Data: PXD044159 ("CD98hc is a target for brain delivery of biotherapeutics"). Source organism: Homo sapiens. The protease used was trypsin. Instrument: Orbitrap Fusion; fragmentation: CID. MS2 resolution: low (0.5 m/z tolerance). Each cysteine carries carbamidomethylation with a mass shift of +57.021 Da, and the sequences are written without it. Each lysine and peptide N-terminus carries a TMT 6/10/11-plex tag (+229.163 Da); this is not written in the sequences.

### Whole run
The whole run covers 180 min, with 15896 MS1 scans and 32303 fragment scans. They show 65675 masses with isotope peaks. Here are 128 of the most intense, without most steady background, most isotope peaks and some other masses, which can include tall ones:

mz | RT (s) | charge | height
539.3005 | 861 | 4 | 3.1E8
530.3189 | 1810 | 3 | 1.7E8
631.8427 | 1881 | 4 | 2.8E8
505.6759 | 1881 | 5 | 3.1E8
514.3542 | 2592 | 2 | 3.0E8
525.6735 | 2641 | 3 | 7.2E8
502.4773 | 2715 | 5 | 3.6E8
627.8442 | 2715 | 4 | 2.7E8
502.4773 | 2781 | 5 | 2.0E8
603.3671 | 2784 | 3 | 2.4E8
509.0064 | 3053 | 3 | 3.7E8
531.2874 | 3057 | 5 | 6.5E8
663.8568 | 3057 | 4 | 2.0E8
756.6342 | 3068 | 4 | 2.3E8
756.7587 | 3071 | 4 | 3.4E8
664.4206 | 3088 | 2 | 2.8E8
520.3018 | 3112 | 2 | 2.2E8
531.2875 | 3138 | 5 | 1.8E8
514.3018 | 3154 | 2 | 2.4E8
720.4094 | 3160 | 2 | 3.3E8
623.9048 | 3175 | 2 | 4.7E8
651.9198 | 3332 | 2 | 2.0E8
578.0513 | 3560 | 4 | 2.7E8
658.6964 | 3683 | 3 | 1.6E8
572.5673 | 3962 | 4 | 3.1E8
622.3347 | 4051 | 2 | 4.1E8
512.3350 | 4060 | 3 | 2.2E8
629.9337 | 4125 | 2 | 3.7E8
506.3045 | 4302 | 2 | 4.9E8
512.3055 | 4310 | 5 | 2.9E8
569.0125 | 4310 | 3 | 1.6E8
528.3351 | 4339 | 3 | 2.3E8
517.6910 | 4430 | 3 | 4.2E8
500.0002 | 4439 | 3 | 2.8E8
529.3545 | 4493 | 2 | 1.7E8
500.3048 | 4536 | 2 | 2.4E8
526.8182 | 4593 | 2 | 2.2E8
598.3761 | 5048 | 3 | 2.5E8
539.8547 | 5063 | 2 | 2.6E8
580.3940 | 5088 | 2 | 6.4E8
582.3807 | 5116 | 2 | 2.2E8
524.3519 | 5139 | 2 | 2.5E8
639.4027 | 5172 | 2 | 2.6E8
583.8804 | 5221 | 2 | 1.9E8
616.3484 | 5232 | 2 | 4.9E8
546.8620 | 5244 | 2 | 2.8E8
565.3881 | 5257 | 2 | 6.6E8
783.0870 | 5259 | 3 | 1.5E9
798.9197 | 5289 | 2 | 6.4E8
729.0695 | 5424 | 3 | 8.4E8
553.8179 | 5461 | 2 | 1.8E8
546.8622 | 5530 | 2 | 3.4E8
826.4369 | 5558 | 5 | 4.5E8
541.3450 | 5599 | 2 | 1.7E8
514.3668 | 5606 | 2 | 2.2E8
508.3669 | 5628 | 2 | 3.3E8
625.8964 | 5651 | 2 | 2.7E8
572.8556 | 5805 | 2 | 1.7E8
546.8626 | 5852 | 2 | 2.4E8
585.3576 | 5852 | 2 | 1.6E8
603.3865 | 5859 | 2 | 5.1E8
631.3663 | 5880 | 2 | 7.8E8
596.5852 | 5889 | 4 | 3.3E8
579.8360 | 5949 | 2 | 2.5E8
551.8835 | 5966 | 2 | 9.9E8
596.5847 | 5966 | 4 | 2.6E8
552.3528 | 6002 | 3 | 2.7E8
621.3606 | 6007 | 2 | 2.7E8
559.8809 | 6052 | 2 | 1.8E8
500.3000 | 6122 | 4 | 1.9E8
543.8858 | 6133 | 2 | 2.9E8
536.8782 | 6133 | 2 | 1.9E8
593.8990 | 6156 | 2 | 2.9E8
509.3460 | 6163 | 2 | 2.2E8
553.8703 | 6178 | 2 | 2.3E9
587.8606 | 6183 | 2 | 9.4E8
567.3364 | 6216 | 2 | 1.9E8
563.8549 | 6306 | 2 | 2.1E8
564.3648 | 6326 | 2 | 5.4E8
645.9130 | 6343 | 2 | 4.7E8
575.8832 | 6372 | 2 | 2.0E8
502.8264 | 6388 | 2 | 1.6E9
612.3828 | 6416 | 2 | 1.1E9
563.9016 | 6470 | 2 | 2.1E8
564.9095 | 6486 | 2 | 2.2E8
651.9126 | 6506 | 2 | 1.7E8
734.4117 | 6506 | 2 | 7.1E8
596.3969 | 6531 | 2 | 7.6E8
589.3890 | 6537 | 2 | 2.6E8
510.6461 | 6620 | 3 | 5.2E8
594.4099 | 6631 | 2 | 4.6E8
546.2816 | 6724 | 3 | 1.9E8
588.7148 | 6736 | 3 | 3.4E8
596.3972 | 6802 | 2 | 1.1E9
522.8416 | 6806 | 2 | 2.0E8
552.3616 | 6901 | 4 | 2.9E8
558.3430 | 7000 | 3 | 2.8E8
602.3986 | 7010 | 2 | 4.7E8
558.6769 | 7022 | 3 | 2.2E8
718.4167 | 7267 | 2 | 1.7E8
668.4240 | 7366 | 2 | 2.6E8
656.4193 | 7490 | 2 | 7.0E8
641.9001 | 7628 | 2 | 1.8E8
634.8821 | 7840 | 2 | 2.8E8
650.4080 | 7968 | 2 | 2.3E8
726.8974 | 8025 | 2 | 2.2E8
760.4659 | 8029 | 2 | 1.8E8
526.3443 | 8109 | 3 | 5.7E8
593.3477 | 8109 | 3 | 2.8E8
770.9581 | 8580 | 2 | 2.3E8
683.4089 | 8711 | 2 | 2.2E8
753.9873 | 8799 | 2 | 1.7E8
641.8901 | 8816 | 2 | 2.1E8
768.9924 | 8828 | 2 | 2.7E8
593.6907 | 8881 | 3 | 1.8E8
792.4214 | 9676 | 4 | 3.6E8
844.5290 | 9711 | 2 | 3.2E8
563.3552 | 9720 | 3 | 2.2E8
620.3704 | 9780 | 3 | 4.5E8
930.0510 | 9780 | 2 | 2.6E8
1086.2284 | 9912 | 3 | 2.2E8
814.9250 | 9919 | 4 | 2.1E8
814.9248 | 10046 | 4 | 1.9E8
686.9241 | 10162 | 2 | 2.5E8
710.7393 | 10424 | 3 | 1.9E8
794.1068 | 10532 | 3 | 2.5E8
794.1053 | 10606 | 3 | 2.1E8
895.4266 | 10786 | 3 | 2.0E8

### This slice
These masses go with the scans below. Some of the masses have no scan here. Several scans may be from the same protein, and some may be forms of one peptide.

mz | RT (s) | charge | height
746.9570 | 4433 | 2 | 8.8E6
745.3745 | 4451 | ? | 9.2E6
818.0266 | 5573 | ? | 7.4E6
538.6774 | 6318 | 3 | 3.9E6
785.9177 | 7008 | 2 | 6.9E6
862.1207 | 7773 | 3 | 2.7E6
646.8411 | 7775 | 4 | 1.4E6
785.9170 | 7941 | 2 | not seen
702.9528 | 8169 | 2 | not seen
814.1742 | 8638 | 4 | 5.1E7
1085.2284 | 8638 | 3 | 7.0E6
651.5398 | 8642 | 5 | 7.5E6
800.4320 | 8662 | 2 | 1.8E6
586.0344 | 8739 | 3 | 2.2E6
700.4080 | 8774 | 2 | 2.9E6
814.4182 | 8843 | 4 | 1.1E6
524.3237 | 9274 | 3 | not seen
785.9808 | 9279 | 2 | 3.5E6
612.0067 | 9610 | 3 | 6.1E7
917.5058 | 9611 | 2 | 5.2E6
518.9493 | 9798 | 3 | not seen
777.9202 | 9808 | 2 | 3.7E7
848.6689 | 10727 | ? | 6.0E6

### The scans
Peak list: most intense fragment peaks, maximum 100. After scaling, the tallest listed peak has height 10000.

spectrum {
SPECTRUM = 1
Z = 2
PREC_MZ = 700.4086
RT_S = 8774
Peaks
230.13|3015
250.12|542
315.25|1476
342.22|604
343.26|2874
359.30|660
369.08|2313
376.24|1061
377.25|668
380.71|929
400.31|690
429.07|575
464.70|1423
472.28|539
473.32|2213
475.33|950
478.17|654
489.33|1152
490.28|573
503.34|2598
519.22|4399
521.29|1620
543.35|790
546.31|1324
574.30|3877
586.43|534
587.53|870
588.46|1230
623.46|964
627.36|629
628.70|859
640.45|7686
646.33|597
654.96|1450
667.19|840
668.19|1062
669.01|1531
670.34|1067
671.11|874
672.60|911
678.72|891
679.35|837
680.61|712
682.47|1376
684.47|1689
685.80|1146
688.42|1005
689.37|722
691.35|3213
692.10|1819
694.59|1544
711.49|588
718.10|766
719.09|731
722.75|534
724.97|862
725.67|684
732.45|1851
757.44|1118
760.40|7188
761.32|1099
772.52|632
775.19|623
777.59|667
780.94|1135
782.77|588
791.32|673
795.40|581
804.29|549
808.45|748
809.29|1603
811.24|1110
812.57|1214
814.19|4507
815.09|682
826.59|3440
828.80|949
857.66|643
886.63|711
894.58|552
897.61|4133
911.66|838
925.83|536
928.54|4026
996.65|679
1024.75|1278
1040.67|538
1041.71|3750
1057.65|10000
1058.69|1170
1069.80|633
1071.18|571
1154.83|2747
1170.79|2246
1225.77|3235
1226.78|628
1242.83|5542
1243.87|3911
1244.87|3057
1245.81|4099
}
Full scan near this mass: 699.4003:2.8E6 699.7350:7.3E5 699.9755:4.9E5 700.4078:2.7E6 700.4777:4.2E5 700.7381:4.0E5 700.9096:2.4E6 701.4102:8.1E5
Match: LCAWPALLAR [very strong]
Matched peaks: 359.30 -> y3, 472.28 -> y4, 543.35 -> y5, 640.45 -> y6, 826.59 -> y7, 897.61 -> y8, 1057.65 -> y9, 343.26 -> b1, 503.34 -> b2, 574.30 -> b3, 760.40 -> b4, 928.54 -> b6, 1041.71 -> b7, 1154.83 -> b8, 1225.77 -> b9, 342.22 -> y3-NH3, 623.46 -> y6-NH3, 1040.67 -> y9-NH3, 315.25 -> a1, 475.33 -> a2, 546.31 -> a3, 732.45 -> a4, 691.35 -> prec-H2O++, 761.32 -> b4 13C, 1058.69 -> y9 13C, 1226.78 -> b9 13C

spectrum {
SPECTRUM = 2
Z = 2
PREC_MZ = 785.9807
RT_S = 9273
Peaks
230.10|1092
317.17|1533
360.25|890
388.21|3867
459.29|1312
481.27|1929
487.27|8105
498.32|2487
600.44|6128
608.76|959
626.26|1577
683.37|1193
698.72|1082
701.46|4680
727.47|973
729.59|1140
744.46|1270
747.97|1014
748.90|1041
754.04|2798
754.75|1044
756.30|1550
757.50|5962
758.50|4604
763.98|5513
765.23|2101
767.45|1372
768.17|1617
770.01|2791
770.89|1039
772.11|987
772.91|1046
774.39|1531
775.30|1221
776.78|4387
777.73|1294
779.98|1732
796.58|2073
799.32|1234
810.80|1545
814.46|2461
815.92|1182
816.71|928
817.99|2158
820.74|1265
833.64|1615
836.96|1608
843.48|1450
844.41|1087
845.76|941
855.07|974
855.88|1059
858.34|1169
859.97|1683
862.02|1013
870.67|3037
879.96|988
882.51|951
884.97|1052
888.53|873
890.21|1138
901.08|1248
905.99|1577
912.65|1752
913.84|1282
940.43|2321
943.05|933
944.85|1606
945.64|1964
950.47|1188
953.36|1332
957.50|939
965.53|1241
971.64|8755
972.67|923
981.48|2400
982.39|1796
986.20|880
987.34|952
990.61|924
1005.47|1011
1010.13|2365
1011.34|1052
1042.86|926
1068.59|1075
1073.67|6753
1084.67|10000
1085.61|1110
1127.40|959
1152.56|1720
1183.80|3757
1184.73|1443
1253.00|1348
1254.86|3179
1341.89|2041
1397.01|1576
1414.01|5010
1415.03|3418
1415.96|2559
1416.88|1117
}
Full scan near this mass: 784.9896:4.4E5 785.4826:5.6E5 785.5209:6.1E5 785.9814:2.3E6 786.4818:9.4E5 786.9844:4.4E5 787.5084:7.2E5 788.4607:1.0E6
Match: SAVITIMQPILR [very strong]
Matched peaks: 498.32 -> y4, 757.50 -> y6, 870.67 -> y7, 971.64 -> y8, 1084.67 -> y9, 1183.80 -> y10, 1254.86 -> y11, 317.17 -> b1, 388.21 -> b2, 487.27 -> b3, 600.44 -> b4, 701.46 -> b5, 945.64 -> b7, 1073.67 -> b8, 796.58 -> b6-H2O, 360.25 -> a2, 459.29 -> a3, 776.78 -> prec-H2O++, 972.67 -> y8 13C, 1085.61 -> y9 13C, 1184.73 -> y10 13C

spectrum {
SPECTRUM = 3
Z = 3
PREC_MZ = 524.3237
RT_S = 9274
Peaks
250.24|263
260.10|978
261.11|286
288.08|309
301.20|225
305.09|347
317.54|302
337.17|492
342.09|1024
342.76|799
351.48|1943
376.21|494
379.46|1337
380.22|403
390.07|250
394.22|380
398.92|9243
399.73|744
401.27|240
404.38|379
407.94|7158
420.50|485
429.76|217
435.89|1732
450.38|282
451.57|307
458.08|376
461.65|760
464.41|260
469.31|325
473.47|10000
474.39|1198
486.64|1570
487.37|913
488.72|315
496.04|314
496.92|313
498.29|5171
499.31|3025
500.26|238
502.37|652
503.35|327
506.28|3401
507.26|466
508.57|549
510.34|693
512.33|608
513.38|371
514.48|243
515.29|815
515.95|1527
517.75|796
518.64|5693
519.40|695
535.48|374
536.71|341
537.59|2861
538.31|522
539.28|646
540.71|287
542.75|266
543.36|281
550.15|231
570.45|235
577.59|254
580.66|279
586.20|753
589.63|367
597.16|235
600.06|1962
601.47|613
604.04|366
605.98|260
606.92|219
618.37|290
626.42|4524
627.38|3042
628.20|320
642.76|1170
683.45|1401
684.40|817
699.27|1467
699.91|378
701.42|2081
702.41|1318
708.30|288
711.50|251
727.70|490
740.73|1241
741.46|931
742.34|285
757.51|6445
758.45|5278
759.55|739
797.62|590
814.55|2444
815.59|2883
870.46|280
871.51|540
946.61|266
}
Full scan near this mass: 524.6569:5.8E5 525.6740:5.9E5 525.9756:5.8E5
The same neutral mass as scan 2, at another charge and at about the same time. Recurring here: that scan's b3, b5, y4, y6 and y7.
Match: SAVITIMQPILR [very strong]
Matched peaks: 401.27 -> y3, 498.29 -> y4, 626.42 -> y5, 757.51 -> y6, 379.46 -> y6++, 870.46 -> y7, 435.89 -> y7++, 486.64 -> y8++, 487.37 -> b3, 701.42 -> b5, 351.48 -> b5++, 814.55 -> b6, 407.94 -> b6++, 473.47 -> b7++, 537.59 -> b8++, 642.76 -> b10++, 699.27 -> b11++, 469.31 -> b3-H2O, 683.45 -> b5-H2O, 398.92 -> b6-H2O++, 518.64 -> prec-H2O+++, 684.40 -> b5-H2O 13C

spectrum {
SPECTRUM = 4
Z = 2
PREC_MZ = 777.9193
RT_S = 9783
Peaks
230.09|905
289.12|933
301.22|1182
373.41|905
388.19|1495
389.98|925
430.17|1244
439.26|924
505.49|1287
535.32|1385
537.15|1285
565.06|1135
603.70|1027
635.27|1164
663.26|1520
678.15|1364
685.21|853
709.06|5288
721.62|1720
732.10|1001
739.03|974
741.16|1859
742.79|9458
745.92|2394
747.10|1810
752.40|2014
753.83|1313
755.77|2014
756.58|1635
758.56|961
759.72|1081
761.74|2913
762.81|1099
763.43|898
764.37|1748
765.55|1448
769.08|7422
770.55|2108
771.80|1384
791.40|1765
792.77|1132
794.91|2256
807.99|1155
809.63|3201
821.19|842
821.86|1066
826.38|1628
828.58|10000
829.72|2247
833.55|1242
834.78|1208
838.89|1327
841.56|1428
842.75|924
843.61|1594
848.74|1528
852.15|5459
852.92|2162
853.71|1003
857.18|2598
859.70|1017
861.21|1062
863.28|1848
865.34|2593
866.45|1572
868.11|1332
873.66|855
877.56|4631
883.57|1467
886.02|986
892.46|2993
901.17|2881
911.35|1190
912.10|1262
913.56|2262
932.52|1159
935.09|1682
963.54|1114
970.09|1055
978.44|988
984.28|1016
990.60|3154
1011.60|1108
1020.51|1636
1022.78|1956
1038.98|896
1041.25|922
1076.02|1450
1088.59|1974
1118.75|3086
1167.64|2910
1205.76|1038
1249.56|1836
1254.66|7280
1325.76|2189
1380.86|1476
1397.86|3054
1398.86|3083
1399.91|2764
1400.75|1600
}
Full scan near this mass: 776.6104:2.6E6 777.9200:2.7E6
Match: ASFQTLIQMMR [very strong]
Matched peaks: 791.40 -> y6, 892.46 -> y7, 1020.51 -> y8, 1167.64 -> y9, 1254.66 -> y10, 301.22 -> b1, 388.19 -> b2, 535.32 -> b3, 663.26 -> b4, 764.37 -> b5, 877.56 -> b6, 990.60 -> b7, 1118.75 -> b8, 289.12 -> y2-NH3, 769.08 -> prec-H2O++

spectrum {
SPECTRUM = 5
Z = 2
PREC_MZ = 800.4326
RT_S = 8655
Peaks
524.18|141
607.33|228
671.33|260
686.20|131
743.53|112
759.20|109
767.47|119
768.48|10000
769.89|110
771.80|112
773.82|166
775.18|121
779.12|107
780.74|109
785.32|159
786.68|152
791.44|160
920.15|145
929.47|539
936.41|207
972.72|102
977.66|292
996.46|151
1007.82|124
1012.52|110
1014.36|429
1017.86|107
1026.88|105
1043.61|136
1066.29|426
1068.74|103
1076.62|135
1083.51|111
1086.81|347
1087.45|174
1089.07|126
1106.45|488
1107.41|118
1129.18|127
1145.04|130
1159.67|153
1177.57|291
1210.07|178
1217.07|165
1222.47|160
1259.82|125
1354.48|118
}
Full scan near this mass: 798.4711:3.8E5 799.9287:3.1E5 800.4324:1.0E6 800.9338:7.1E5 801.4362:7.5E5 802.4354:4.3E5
Match: FFM[+15.9949]PGFAPLTAR [strong]
Matched peaks: 929.47 -> y9, 671.33 -> b3, 768.48 -> b4

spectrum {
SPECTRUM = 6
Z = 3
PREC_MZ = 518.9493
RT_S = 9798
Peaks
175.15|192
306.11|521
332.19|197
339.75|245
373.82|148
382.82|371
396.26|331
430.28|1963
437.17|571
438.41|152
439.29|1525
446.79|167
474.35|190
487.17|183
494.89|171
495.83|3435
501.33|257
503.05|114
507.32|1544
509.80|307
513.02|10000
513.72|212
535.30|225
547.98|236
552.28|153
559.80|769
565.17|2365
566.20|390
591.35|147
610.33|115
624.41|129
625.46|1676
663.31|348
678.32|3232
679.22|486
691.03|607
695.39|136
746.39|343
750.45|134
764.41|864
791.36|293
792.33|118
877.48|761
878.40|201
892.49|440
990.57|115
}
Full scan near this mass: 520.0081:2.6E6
The same neutral mass as scan 4, at another charge and at about the same time. The peaks in common include that scan's b3, b4, b5, b6, b7, y6 and y7.
Match: ASFQTLIQMMR [very strong]
Matched peaks: 306.11 -> y2, 437.17 -> y3, 565.17 -> y4, 678.32 -> y5, 339.75 -> y5++, 791.36 -> y6, 396.26 -> y6++, 892.49 -> y7, 535.30 -> b3, 663.31 -> b4, 764.41 -> b5, 382.82 -> b5++, 877.48 -> b6, 439.29 -> b6++, 990.57 -> b7, 495.83 -> b7++, 559.80 -> b8++, 625.46 -> b9++, 691.03 -> b10++, 746.39 -> b5-H2O, 430.28 -> b6-H2O++, 507.32 -> a3, 513.02 -> prec-H2O+++, 566.20 -> y4 13C, 679.22 -> y5 13C, 792.33 -> y6 13C, 878.40 -> b6 13C

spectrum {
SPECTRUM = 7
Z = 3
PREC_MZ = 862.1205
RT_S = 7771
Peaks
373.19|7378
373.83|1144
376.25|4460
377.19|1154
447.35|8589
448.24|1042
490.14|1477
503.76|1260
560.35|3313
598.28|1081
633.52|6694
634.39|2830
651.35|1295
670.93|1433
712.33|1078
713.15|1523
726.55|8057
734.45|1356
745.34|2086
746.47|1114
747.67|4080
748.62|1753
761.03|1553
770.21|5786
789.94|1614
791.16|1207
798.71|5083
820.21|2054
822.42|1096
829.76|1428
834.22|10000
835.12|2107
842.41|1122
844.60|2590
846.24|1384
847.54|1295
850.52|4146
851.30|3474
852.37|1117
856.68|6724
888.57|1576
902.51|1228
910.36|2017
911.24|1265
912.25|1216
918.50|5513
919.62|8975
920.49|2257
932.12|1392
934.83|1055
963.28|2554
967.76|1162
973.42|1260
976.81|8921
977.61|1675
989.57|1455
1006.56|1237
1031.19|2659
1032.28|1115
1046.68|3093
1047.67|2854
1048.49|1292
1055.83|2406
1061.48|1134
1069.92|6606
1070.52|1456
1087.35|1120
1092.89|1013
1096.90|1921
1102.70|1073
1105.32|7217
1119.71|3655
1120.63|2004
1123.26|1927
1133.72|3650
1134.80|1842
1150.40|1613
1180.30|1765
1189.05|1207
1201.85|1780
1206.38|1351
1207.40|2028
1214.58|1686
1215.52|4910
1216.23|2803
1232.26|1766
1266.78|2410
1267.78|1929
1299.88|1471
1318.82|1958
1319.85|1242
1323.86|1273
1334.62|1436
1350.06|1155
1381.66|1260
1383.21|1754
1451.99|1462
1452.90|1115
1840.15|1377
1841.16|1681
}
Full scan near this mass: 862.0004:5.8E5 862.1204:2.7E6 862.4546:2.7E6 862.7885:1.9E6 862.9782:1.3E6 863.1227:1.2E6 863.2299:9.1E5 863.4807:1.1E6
Match: FRPDNFIFGQSGAGNNWAK [very strong]
Matched peaks: 376.25 -> y1, 447.35 -> y2, 633.52 -> y3, 747.67 -> y4, 918.50 -> y6, 1046.68 -> y8, 1133.72 -> y9, 1318.82 -> y11, 1840.15 -> y15, 373.19 -> b4++, 1006.56 -> b6, 1119.71 -> b7, 560.35 -> b7++, 1266.78 -> b8, 1323.86 -> b9, 1451.99 -> b10, 726.55 -> b10++, 770.21 -> b11++, 798.71 -> b12++, 834.22 -> b13++, 919.62 -> b15++, 976.81 -> b16++, 1069.92 -> b17++, 1105.32 -> b18++, 844.60 -> y5-NH3, 1102.70 -> b7-NH3, 761.03 -> b11-H2O++, 967.76 -> b16-H2O++, 989.57 -> y7 or b6-NH3, 377.19 -> y1 13C, 448.24 -> y2 13C, 634.39 -> y3 13C, 748.62 -> y4 13C, 1120.63 -> b7 13C, 1134.80 -> y9 13C, 1267.78 -> b8 13C, 1319.85 -> y11 13C, 1452.90 -> b10 13C, 1841.16 -> y15 13C

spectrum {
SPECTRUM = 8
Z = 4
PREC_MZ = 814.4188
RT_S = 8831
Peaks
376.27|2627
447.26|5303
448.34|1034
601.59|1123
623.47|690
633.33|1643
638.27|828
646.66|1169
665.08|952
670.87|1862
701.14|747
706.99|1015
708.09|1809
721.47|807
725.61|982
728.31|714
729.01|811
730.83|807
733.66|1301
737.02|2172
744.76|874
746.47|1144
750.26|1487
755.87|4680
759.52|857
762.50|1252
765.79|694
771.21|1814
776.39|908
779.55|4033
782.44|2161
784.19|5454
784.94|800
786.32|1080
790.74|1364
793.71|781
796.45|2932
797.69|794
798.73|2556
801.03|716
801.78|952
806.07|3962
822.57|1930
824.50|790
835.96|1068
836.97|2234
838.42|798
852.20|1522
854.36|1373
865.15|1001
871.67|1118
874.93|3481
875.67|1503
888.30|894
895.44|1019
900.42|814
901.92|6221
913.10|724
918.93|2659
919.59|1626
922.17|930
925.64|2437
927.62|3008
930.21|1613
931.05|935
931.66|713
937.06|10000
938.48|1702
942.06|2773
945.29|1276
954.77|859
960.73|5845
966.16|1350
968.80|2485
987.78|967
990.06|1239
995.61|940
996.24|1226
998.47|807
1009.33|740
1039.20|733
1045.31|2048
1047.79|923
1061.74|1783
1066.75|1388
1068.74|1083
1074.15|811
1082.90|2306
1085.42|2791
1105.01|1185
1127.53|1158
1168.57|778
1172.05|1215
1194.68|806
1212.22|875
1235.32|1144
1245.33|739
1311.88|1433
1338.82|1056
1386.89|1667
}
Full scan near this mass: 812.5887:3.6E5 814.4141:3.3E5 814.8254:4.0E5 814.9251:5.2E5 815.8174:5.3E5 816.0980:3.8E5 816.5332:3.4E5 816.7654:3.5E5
Match: SGAFGHLFRPDN[+0.9840]FIFGQSGAGNNWAK [very weak] or SGAFGHLFRPDNFIFGQSGAGNN[+0.9840]WAK [very weak] or SGAFGHLFRPDNFIFGQSGAGN[+0.9840]NWAK [very weak] or SGAFGHLFRPDNFIFGQ[+0.9840]SGAGNNWAK [very weak]
Matched peaks (top candidate): 376.27 -> y1, 447.26 -> y2, 633.33 -> y3, 1235.32 -> y20++, 895.44 -> b14++, 1061.74 -> b17++, 1311.88 -> b23++, 874.93 -> b23+++, 937.06 -> b24+++, 708.09 -> b11++ or b17+++, 786.32 -> b6 or y19+++, 1105.01 -> y18++ or b18++, 448.34 -> y2 13C

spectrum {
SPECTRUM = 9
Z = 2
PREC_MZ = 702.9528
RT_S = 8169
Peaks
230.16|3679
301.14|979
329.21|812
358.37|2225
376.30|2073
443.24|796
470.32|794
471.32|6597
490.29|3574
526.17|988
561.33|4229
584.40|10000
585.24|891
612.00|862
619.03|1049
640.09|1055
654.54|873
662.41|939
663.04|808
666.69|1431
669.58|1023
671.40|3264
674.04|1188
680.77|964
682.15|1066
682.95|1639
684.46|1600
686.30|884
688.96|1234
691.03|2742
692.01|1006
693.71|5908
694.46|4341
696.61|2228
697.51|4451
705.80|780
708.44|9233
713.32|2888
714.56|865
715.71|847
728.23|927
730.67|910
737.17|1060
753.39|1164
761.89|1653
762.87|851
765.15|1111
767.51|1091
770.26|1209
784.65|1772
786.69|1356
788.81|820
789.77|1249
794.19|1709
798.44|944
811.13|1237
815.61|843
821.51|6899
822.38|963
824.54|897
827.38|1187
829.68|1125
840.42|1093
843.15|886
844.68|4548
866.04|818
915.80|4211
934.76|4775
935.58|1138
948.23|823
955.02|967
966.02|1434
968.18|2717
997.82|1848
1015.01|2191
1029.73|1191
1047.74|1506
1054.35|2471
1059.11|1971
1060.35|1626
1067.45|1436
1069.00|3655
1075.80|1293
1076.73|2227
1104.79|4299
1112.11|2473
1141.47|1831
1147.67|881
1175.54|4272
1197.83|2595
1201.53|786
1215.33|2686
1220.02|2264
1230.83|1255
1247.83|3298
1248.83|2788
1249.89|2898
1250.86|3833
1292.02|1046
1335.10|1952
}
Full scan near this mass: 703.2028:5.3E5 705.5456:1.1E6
Match: AGLLIFANK [very strong]
Matched peaks: 376.30 -> y1, 490.29 -> y2, 561.33 -> y3, 708.44 -> y4, 821.51 -> y5, 934.76 -> y6, 1047.74 -> y7, 1104.79 -> y8, 301.14 -> b1, 471.32 -> b3, 584.40 -> b4, 697.51 -> b5, 844.68 -> b6, 1029.73 -> b8, 443.24 -> a3, 358.37 -> b2 or y1-H2O, 693.71 -> prec-H2O++, 585.24 -> b4 13C, 822.38 -> y5 13C, 935.58 -> y6 13C

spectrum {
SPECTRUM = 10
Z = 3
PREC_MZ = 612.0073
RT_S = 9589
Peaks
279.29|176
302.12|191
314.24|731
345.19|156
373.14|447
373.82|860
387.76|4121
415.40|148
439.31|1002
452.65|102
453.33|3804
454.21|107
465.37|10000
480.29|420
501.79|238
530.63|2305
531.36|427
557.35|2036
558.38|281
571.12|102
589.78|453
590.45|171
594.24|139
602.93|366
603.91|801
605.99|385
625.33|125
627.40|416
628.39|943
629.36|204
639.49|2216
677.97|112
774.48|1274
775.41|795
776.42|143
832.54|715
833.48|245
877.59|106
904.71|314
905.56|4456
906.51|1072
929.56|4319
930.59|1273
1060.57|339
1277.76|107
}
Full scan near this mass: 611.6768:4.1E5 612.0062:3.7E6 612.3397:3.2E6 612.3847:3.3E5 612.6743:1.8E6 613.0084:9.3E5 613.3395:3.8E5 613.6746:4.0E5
Match: LHFFMPGFAPLTAR [very strong]
Matched peaks: 557.35 -> y5, 628.39 -> y6, 832.54 -> y8, 929.56 -> y9, 465.37 -> y9++, 1060.57 -> y10, 480.29 -> b2, 627.40 -> b3, 314.24 -> b3++, 774.48 -> b4, 387.76 -> b4++, 905.56 -> b5, 453.33 -> b5++, 501.79 -> b6++, 603.91 -> b8++, 1277.76 -> b9, 639.49 -> b9++, 530.63 -> b7++ or y10++, 605.99 -> prec-H2O+++, 558.38 -> y5 13C, 629.36 -> y6 13C, 833.48 -> y8 13C, 906.51 -> b5 13C, 930.59 -> y9 13C

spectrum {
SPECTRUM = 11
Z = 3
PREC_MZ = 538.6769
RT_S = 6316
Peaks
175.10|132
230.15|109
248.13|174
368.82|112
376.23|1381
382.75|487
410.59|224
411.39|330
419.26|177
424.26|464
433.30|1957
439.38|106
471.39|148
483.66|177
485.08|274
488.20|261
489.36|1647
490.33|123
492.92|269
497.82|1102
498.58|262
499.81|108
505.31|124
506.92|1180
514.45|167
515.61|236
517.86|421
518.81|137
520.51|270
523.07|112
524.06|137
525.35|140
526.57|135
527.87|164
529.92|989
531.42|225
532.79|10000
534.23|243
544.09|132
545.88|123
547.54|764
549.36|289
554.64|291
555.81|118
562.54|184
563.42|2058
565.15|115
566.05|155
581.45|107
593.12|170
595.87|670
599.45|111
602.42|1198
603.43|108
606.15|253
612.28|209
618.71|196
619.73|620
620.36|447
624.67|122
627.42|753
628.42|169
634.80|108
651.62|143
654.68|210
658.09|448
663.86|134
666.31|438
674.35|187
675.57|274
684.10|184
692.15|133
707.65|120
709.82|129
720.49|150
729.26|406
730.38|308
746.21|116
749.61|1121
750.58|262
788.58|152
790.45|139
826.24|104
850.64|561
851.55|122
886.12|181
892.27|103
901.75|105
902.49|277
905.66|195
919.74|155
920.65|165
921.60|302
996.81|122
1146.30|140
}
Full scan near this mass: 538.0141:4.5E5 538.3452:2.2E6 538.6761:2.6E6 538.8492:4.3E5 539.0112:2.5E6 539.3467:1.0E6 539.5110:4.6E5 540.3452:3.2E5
Match: AIAAAHTFLLK [strong]
Matched peaks: 376.23 -> y1, 489.36 -> y2, 602.42 -> y3, 749.61 -> y4, 850.64 -> y5, 529.92 -> y7++, 627.42 -> b5, 382.75 -> b6++, 433.30 -> b7++, 506.92 -> b8++, 563.42 -> b9++, 424.26 -> b7-H2O++, 497.82 -> b8-H2O++, 532.79 -> prec-H2O+++, 490.33 -> y2 13C, 603.43 -> y3 13C, 628.42 -> b5 13C, 750.58 -> y4 13C, 851.55 -> y5 13C

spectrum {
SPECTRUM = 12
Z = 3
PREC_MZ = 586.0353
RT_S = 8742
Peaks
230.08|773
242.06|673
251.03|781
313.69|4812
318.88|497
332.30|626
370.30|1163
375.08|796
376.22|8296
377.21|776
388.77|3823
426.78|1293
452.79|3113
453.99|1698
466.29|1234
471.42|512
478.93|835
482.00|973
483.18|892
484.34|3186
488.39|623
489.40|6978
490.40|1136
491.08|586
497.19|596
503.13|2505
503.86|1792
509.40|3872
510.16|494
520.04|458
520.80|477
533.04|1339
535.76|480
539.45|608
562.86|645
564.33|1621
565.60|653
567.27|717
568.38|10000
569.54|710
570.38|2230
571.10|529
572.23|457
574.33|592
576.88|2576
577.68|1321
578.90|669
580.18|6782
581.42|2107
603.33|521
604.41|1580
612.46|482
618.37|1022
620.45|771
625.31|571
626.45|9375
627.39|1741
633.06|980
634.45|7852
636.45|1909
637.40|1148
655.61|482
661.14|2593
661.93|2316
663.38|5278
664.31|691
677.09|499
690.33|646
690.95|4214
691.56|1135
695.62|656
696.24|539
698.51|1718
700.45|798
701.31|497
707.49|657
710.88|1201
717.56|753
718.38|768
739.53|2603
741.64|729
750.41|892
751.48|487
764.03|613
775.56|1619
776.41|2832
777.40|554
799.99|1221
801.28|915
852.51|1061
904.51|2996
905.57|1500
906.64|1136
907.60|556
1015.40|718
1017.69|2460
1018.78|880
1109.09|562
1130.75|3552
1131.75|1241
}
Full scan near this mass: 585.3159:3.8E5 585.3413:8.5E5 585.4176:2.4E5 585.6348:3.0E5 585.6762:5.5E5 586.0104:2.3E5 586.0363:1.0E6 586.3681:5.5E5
Match: YGNVIQLLHLK [very strong]
Matched peaks: 376.22 -> y1, 489.40 -> y2, 626.45 -> y3, 313.69 -> y3++, 739.53 -> y4, 370.30 -> y4++, 852.51 -> y5, 426.78 -> y5++, 491.08 -> y6++, 564.33 -> b3, 663.38 -> b4, 776.41 -> b5, 388.77 -> b5++, 904.51 -> b6, 452.79 -> b6++, 1017.69 -> b7, 509.40 -> b7++, 1130.75 -> b8, 634.45 -> b9++, 690.95 -> b10++, 580.18 -> prec-H2O+++, 377.21 -> y1 13C, 490.40 -> y2 13C, 627.39 -> y3 13C, 664.31 -> b4 13C, 777.40 -> b5 13C, 905.57 -> b6 13C, 1018.78 -> b7 13C, 1131.75 -> b8 13C

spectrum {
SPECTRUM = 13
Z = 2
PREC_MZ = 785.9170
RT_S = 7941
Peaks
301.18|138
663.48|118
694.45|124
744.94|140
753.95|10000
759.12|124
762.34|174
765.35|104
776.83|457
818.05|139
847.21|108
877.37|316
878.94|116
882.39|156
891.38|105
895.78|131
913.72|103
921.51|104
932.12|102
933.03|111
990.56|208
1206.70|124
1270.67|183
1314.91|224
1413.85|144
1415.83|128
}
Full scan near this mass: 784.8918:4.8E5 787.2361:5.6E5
Match: ASFQTLIQM[+15.9949]MR [weak] or ASFQTLIQMM[+15.9949]R [very weak]
Matched peaks (top candidate): 877.37 -> b6, 990.56 -> b7, 776.83 -> prec-H2O++

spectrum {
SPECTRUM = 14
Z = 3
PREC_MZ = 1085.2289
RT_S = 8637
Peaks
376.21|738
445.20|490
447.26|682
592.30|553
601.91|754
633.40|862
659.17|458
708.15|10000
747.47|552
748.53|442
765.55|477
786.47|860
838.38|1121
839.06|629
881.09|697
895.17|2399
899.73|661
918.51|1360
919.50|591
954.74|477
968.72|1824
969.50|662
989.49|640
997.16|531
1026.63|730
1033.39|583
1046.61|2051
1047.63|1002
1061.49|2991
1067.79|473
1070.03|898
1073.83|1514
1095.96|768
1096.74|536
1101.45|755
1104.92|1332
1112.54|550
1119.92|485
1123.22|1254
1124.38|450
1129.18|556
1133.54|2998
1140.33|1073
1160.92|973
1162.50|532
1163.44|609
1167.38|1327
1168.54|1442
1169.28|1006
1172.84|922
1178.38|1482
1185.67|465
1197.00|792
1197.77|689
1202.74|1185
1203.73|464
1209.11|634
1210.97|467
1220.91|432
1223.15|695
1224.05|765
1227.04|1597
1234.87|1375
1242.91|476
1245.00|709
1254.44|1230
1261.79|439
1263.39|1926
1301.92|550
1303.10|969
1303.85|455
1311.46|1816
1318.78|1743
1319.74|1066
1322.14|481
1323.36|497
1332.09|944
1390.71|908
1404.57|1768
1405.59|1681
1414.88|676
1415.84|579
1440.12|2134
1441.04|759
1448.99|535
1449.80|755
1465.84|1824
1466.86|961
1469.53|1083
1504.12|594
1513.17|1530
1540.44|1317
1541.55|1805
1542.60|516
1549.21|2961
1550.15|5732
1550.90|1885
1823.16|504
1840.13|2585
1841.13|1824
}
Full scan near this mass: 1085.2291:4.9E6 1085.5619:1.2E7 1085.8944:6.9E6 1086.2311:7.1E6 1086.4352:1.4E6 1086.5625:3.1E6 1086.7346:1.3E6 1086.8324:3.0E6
Compared with scan 7, the neutral mass is about 669.33 Da heavier. Recurring here: scan 7's y1, y2, y3, y4, y6, y11 and y15. Moved by the same mass, divided by the ion's charge: scan 7's b7++ to 895.17 (b14++ here), b10++ to 1061.49 (b17++ here), b13++ to 1168.54 (b20++ here), b15++ to 1254.44 (b22++ here), b16++ to 1311.46 (b23++ here).
Match: SGAFGHLFRPDNFIFGQSGAGNNWAK [very strong]
Matched peaks: 376.21 -> y1, 447.26 -> y2, 633.40 -> y3, 747.47 -> y4, 918.51 -> y6, 989.49 -> y7, 1261.79 -> y10, 1318.78 -> y11, 1465.84 -> y12, 1840.13 -> y15, 1026.63 -> y17++, 1178.38 -> y19++, 1234.87 -> y20++, 1332.09 -> y22++, 1469.53 -> y25++, 445.20 -> b3, 592.30 -> b4, 786.47 -> b6, 1202.74 -> b9, 601.91 -> b9++, 1414.88 -> b11, 838.38 -> b13++, 895.17 -> b14++, 968.72 -> b15++, 997.16 -> b16++, 1061.49 -> b17++, 1168.54 -> b20++, 1254.44 -> b22++, 1311.46 -> b23++, 1404.57 -> b24++, 1185.67 -> b9-NH3, 708.15 -> b11++ or b17+++, 1046.61 -> y8 or b8, 1104.92 -> y18++ or b18++, 1133.54 -> y9 or b19++, 919.50 -> y6 13C, 1203.73 -> b9 13C, 1319.74 -> y11 13C, 1415.84 -> b11 13C, 1466.86 -> y12 13C, 1841.13 -> y15 13C

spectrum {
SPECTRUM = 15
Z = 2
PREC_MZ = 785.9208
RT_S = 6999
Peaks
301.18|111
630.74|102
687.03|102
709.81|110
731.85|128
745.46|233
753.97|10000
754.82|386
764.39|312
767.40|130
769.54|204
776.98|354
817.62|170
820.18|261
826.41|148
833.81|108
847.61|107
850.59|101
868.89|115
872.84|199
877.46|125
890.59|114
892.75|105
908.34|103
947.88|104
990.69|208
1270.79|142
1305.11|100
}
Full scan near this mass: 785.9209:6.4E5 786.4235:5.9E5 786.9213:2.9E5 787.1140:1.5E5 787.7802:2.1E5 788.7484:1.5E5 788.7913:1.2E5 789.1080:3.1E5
Relative to scan 6, the neutral mass is about 16.00 Da heavier. Recurring here: scan 6's b5, b6 and b7.
Match: ASFQTLIQM[+15.9949]MR [weak] or ASFQTLIQMM[+15.9949]R [weak]
Matched peaks (top candidate): 764.39 -> b5, 877.46 -> b6, 990.69 -> b7, 776.98 -> prec-H2O++

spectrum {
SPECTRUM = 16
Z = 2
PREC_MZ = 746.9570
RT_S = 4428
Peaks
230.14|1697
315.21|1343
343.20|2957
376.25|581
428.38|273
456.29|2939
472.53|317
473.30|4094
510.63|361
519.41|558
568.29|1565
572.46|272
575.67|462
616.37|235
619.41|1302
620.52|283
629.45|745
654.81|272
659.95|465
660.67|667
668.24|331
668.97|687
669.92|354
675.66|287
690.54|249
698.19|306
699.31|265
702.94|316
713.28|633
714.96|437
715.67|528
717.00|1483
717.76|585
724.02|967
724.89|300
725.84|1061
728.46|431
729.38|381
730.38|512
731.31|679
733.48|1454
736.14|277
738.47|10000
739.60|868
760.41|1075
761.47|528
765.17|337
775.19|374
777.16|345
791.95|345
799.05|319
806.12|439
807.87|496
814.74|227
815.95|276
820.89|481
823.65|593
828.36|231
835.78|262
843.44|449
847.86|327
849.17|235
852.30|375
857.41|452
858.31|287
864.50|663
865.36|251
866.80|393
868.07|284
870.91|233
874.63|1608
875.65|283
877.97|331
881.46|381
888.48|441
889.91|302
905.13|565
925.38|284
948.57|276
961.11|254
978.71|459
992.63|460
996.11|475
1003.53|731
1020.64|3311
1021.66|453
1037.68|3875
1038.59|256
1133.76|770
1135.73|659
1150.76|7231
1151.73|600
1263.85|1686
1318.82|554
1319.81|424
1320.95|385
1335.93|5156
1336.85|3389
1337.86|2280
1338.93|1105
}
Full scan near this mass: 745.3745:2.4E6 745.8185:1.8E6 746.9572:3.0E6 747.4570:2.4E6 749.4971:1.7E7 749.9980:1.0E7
Match: ILYNMRPK [very strong]
Matched peaks: 376.25 -> y1, 473.30 -> y2, 629.45 -> y3, 760.41 -> y4, 874.63 -> y5, 1037.68 -> y6, 1150.76 -> y7, 343.20 -> b1, 456.29 -> b2, 619.41 -> b3, 733.48 -> b4, 864.50 -> b5, 1020.64 -> b6, 1003.53 -> b6-NH3, 315.21 -> a1, 428.38 -> a2, 620.52 -> b3 13C, 761.47 -> y4 13C, 865.36 -> b5 13C, 875.65 -> y5 13C, 1021.66 -> b6 13C, 1038.59 -> y6 13C, 1151.73 -> y7 13C

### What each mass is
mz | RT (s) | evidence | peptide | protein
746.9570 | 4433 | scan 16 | ILYNMRPK | ITPR1
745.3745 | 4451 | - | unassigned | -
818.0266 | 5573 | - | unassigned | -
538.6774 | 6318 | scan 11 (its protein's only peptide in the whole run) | AIAAAHTFLLK | CRTAP (rests on one peptide)
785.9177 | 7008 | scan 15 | ASFQTLIQM[+15.9949]MR (site uncertain) | ITPR1
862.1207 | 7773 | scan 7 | FRPDNFIFGQSGAGNNWAK | TUBB3
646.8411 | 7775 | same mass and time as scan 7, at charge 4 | FRPDNFIFGQSGAGNNWAK | TUBB3
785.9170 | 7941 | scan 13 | ASFQTLIQM[+15.9949]MR (site uncertain) | ITPR1
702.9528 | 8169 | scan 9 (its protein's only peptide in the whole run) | AGLLIFANK | ARL5A (rests on one peptide)
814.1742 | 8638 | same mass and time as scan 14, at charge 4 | SGAFGHLFRPDNFIFGQSGAGNNWAK | TUBB3
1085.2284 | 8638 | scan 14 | SGAFGHLFRPDNFIFGQSGAGNNWAK | TUBB3
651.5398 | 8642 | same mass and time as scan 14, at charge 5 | SGAFGHLFRPDNFIFGQSGAGNNWAK | TUBB3
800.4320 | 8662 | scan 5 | FFM[+15.9949]PGFAPLTAR | TUBB3
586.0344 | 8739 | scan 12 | YGNVIQLLHLK | ITPR1
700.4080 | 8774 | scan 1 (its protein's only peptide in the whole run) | LCAWPALLAR | PRODH (rests on one peptide)
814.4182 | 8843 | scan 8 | SGAFGHLFRPDN[+0.9840]FIFGQSGAGNNWAK (site uncertain) | TUBB3
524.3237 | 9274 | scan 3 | SAVITIMQPILR | ITPR1
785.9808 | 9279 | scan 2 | SAVITIMQPILR | ITPR1
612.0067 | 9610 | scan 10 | LHFFMPGFAPLTAR | TUBB3
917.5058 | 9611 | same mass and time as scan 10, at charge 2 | LHFFMPGFAPLTAR | TUBB3
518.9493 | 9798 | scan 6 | ASFQTLIQMMR | ITPR1
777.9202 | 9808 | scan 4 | ASFQTLIQMMR | ITPR1
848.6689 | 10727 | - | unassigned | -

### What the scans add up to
- Scans 2, 3, 4, 6, 12, 13, 15 and 16: 4 peptides of Inositol 1,4,5-trisphosphate-gated calcium channel ITPR1 (ITPR1, Q14643). These scans cover residues 117-127, 1359-1369, 1968-1979 and 2120-2127 of its 2758 residues.
- Scans 5, 7, 8, 10 and 14: 4 peptides of Tubulin beta-3 chain (TUBB3, Q13509). These scans cover residues 78-103 and 263-276 of its 450 residues.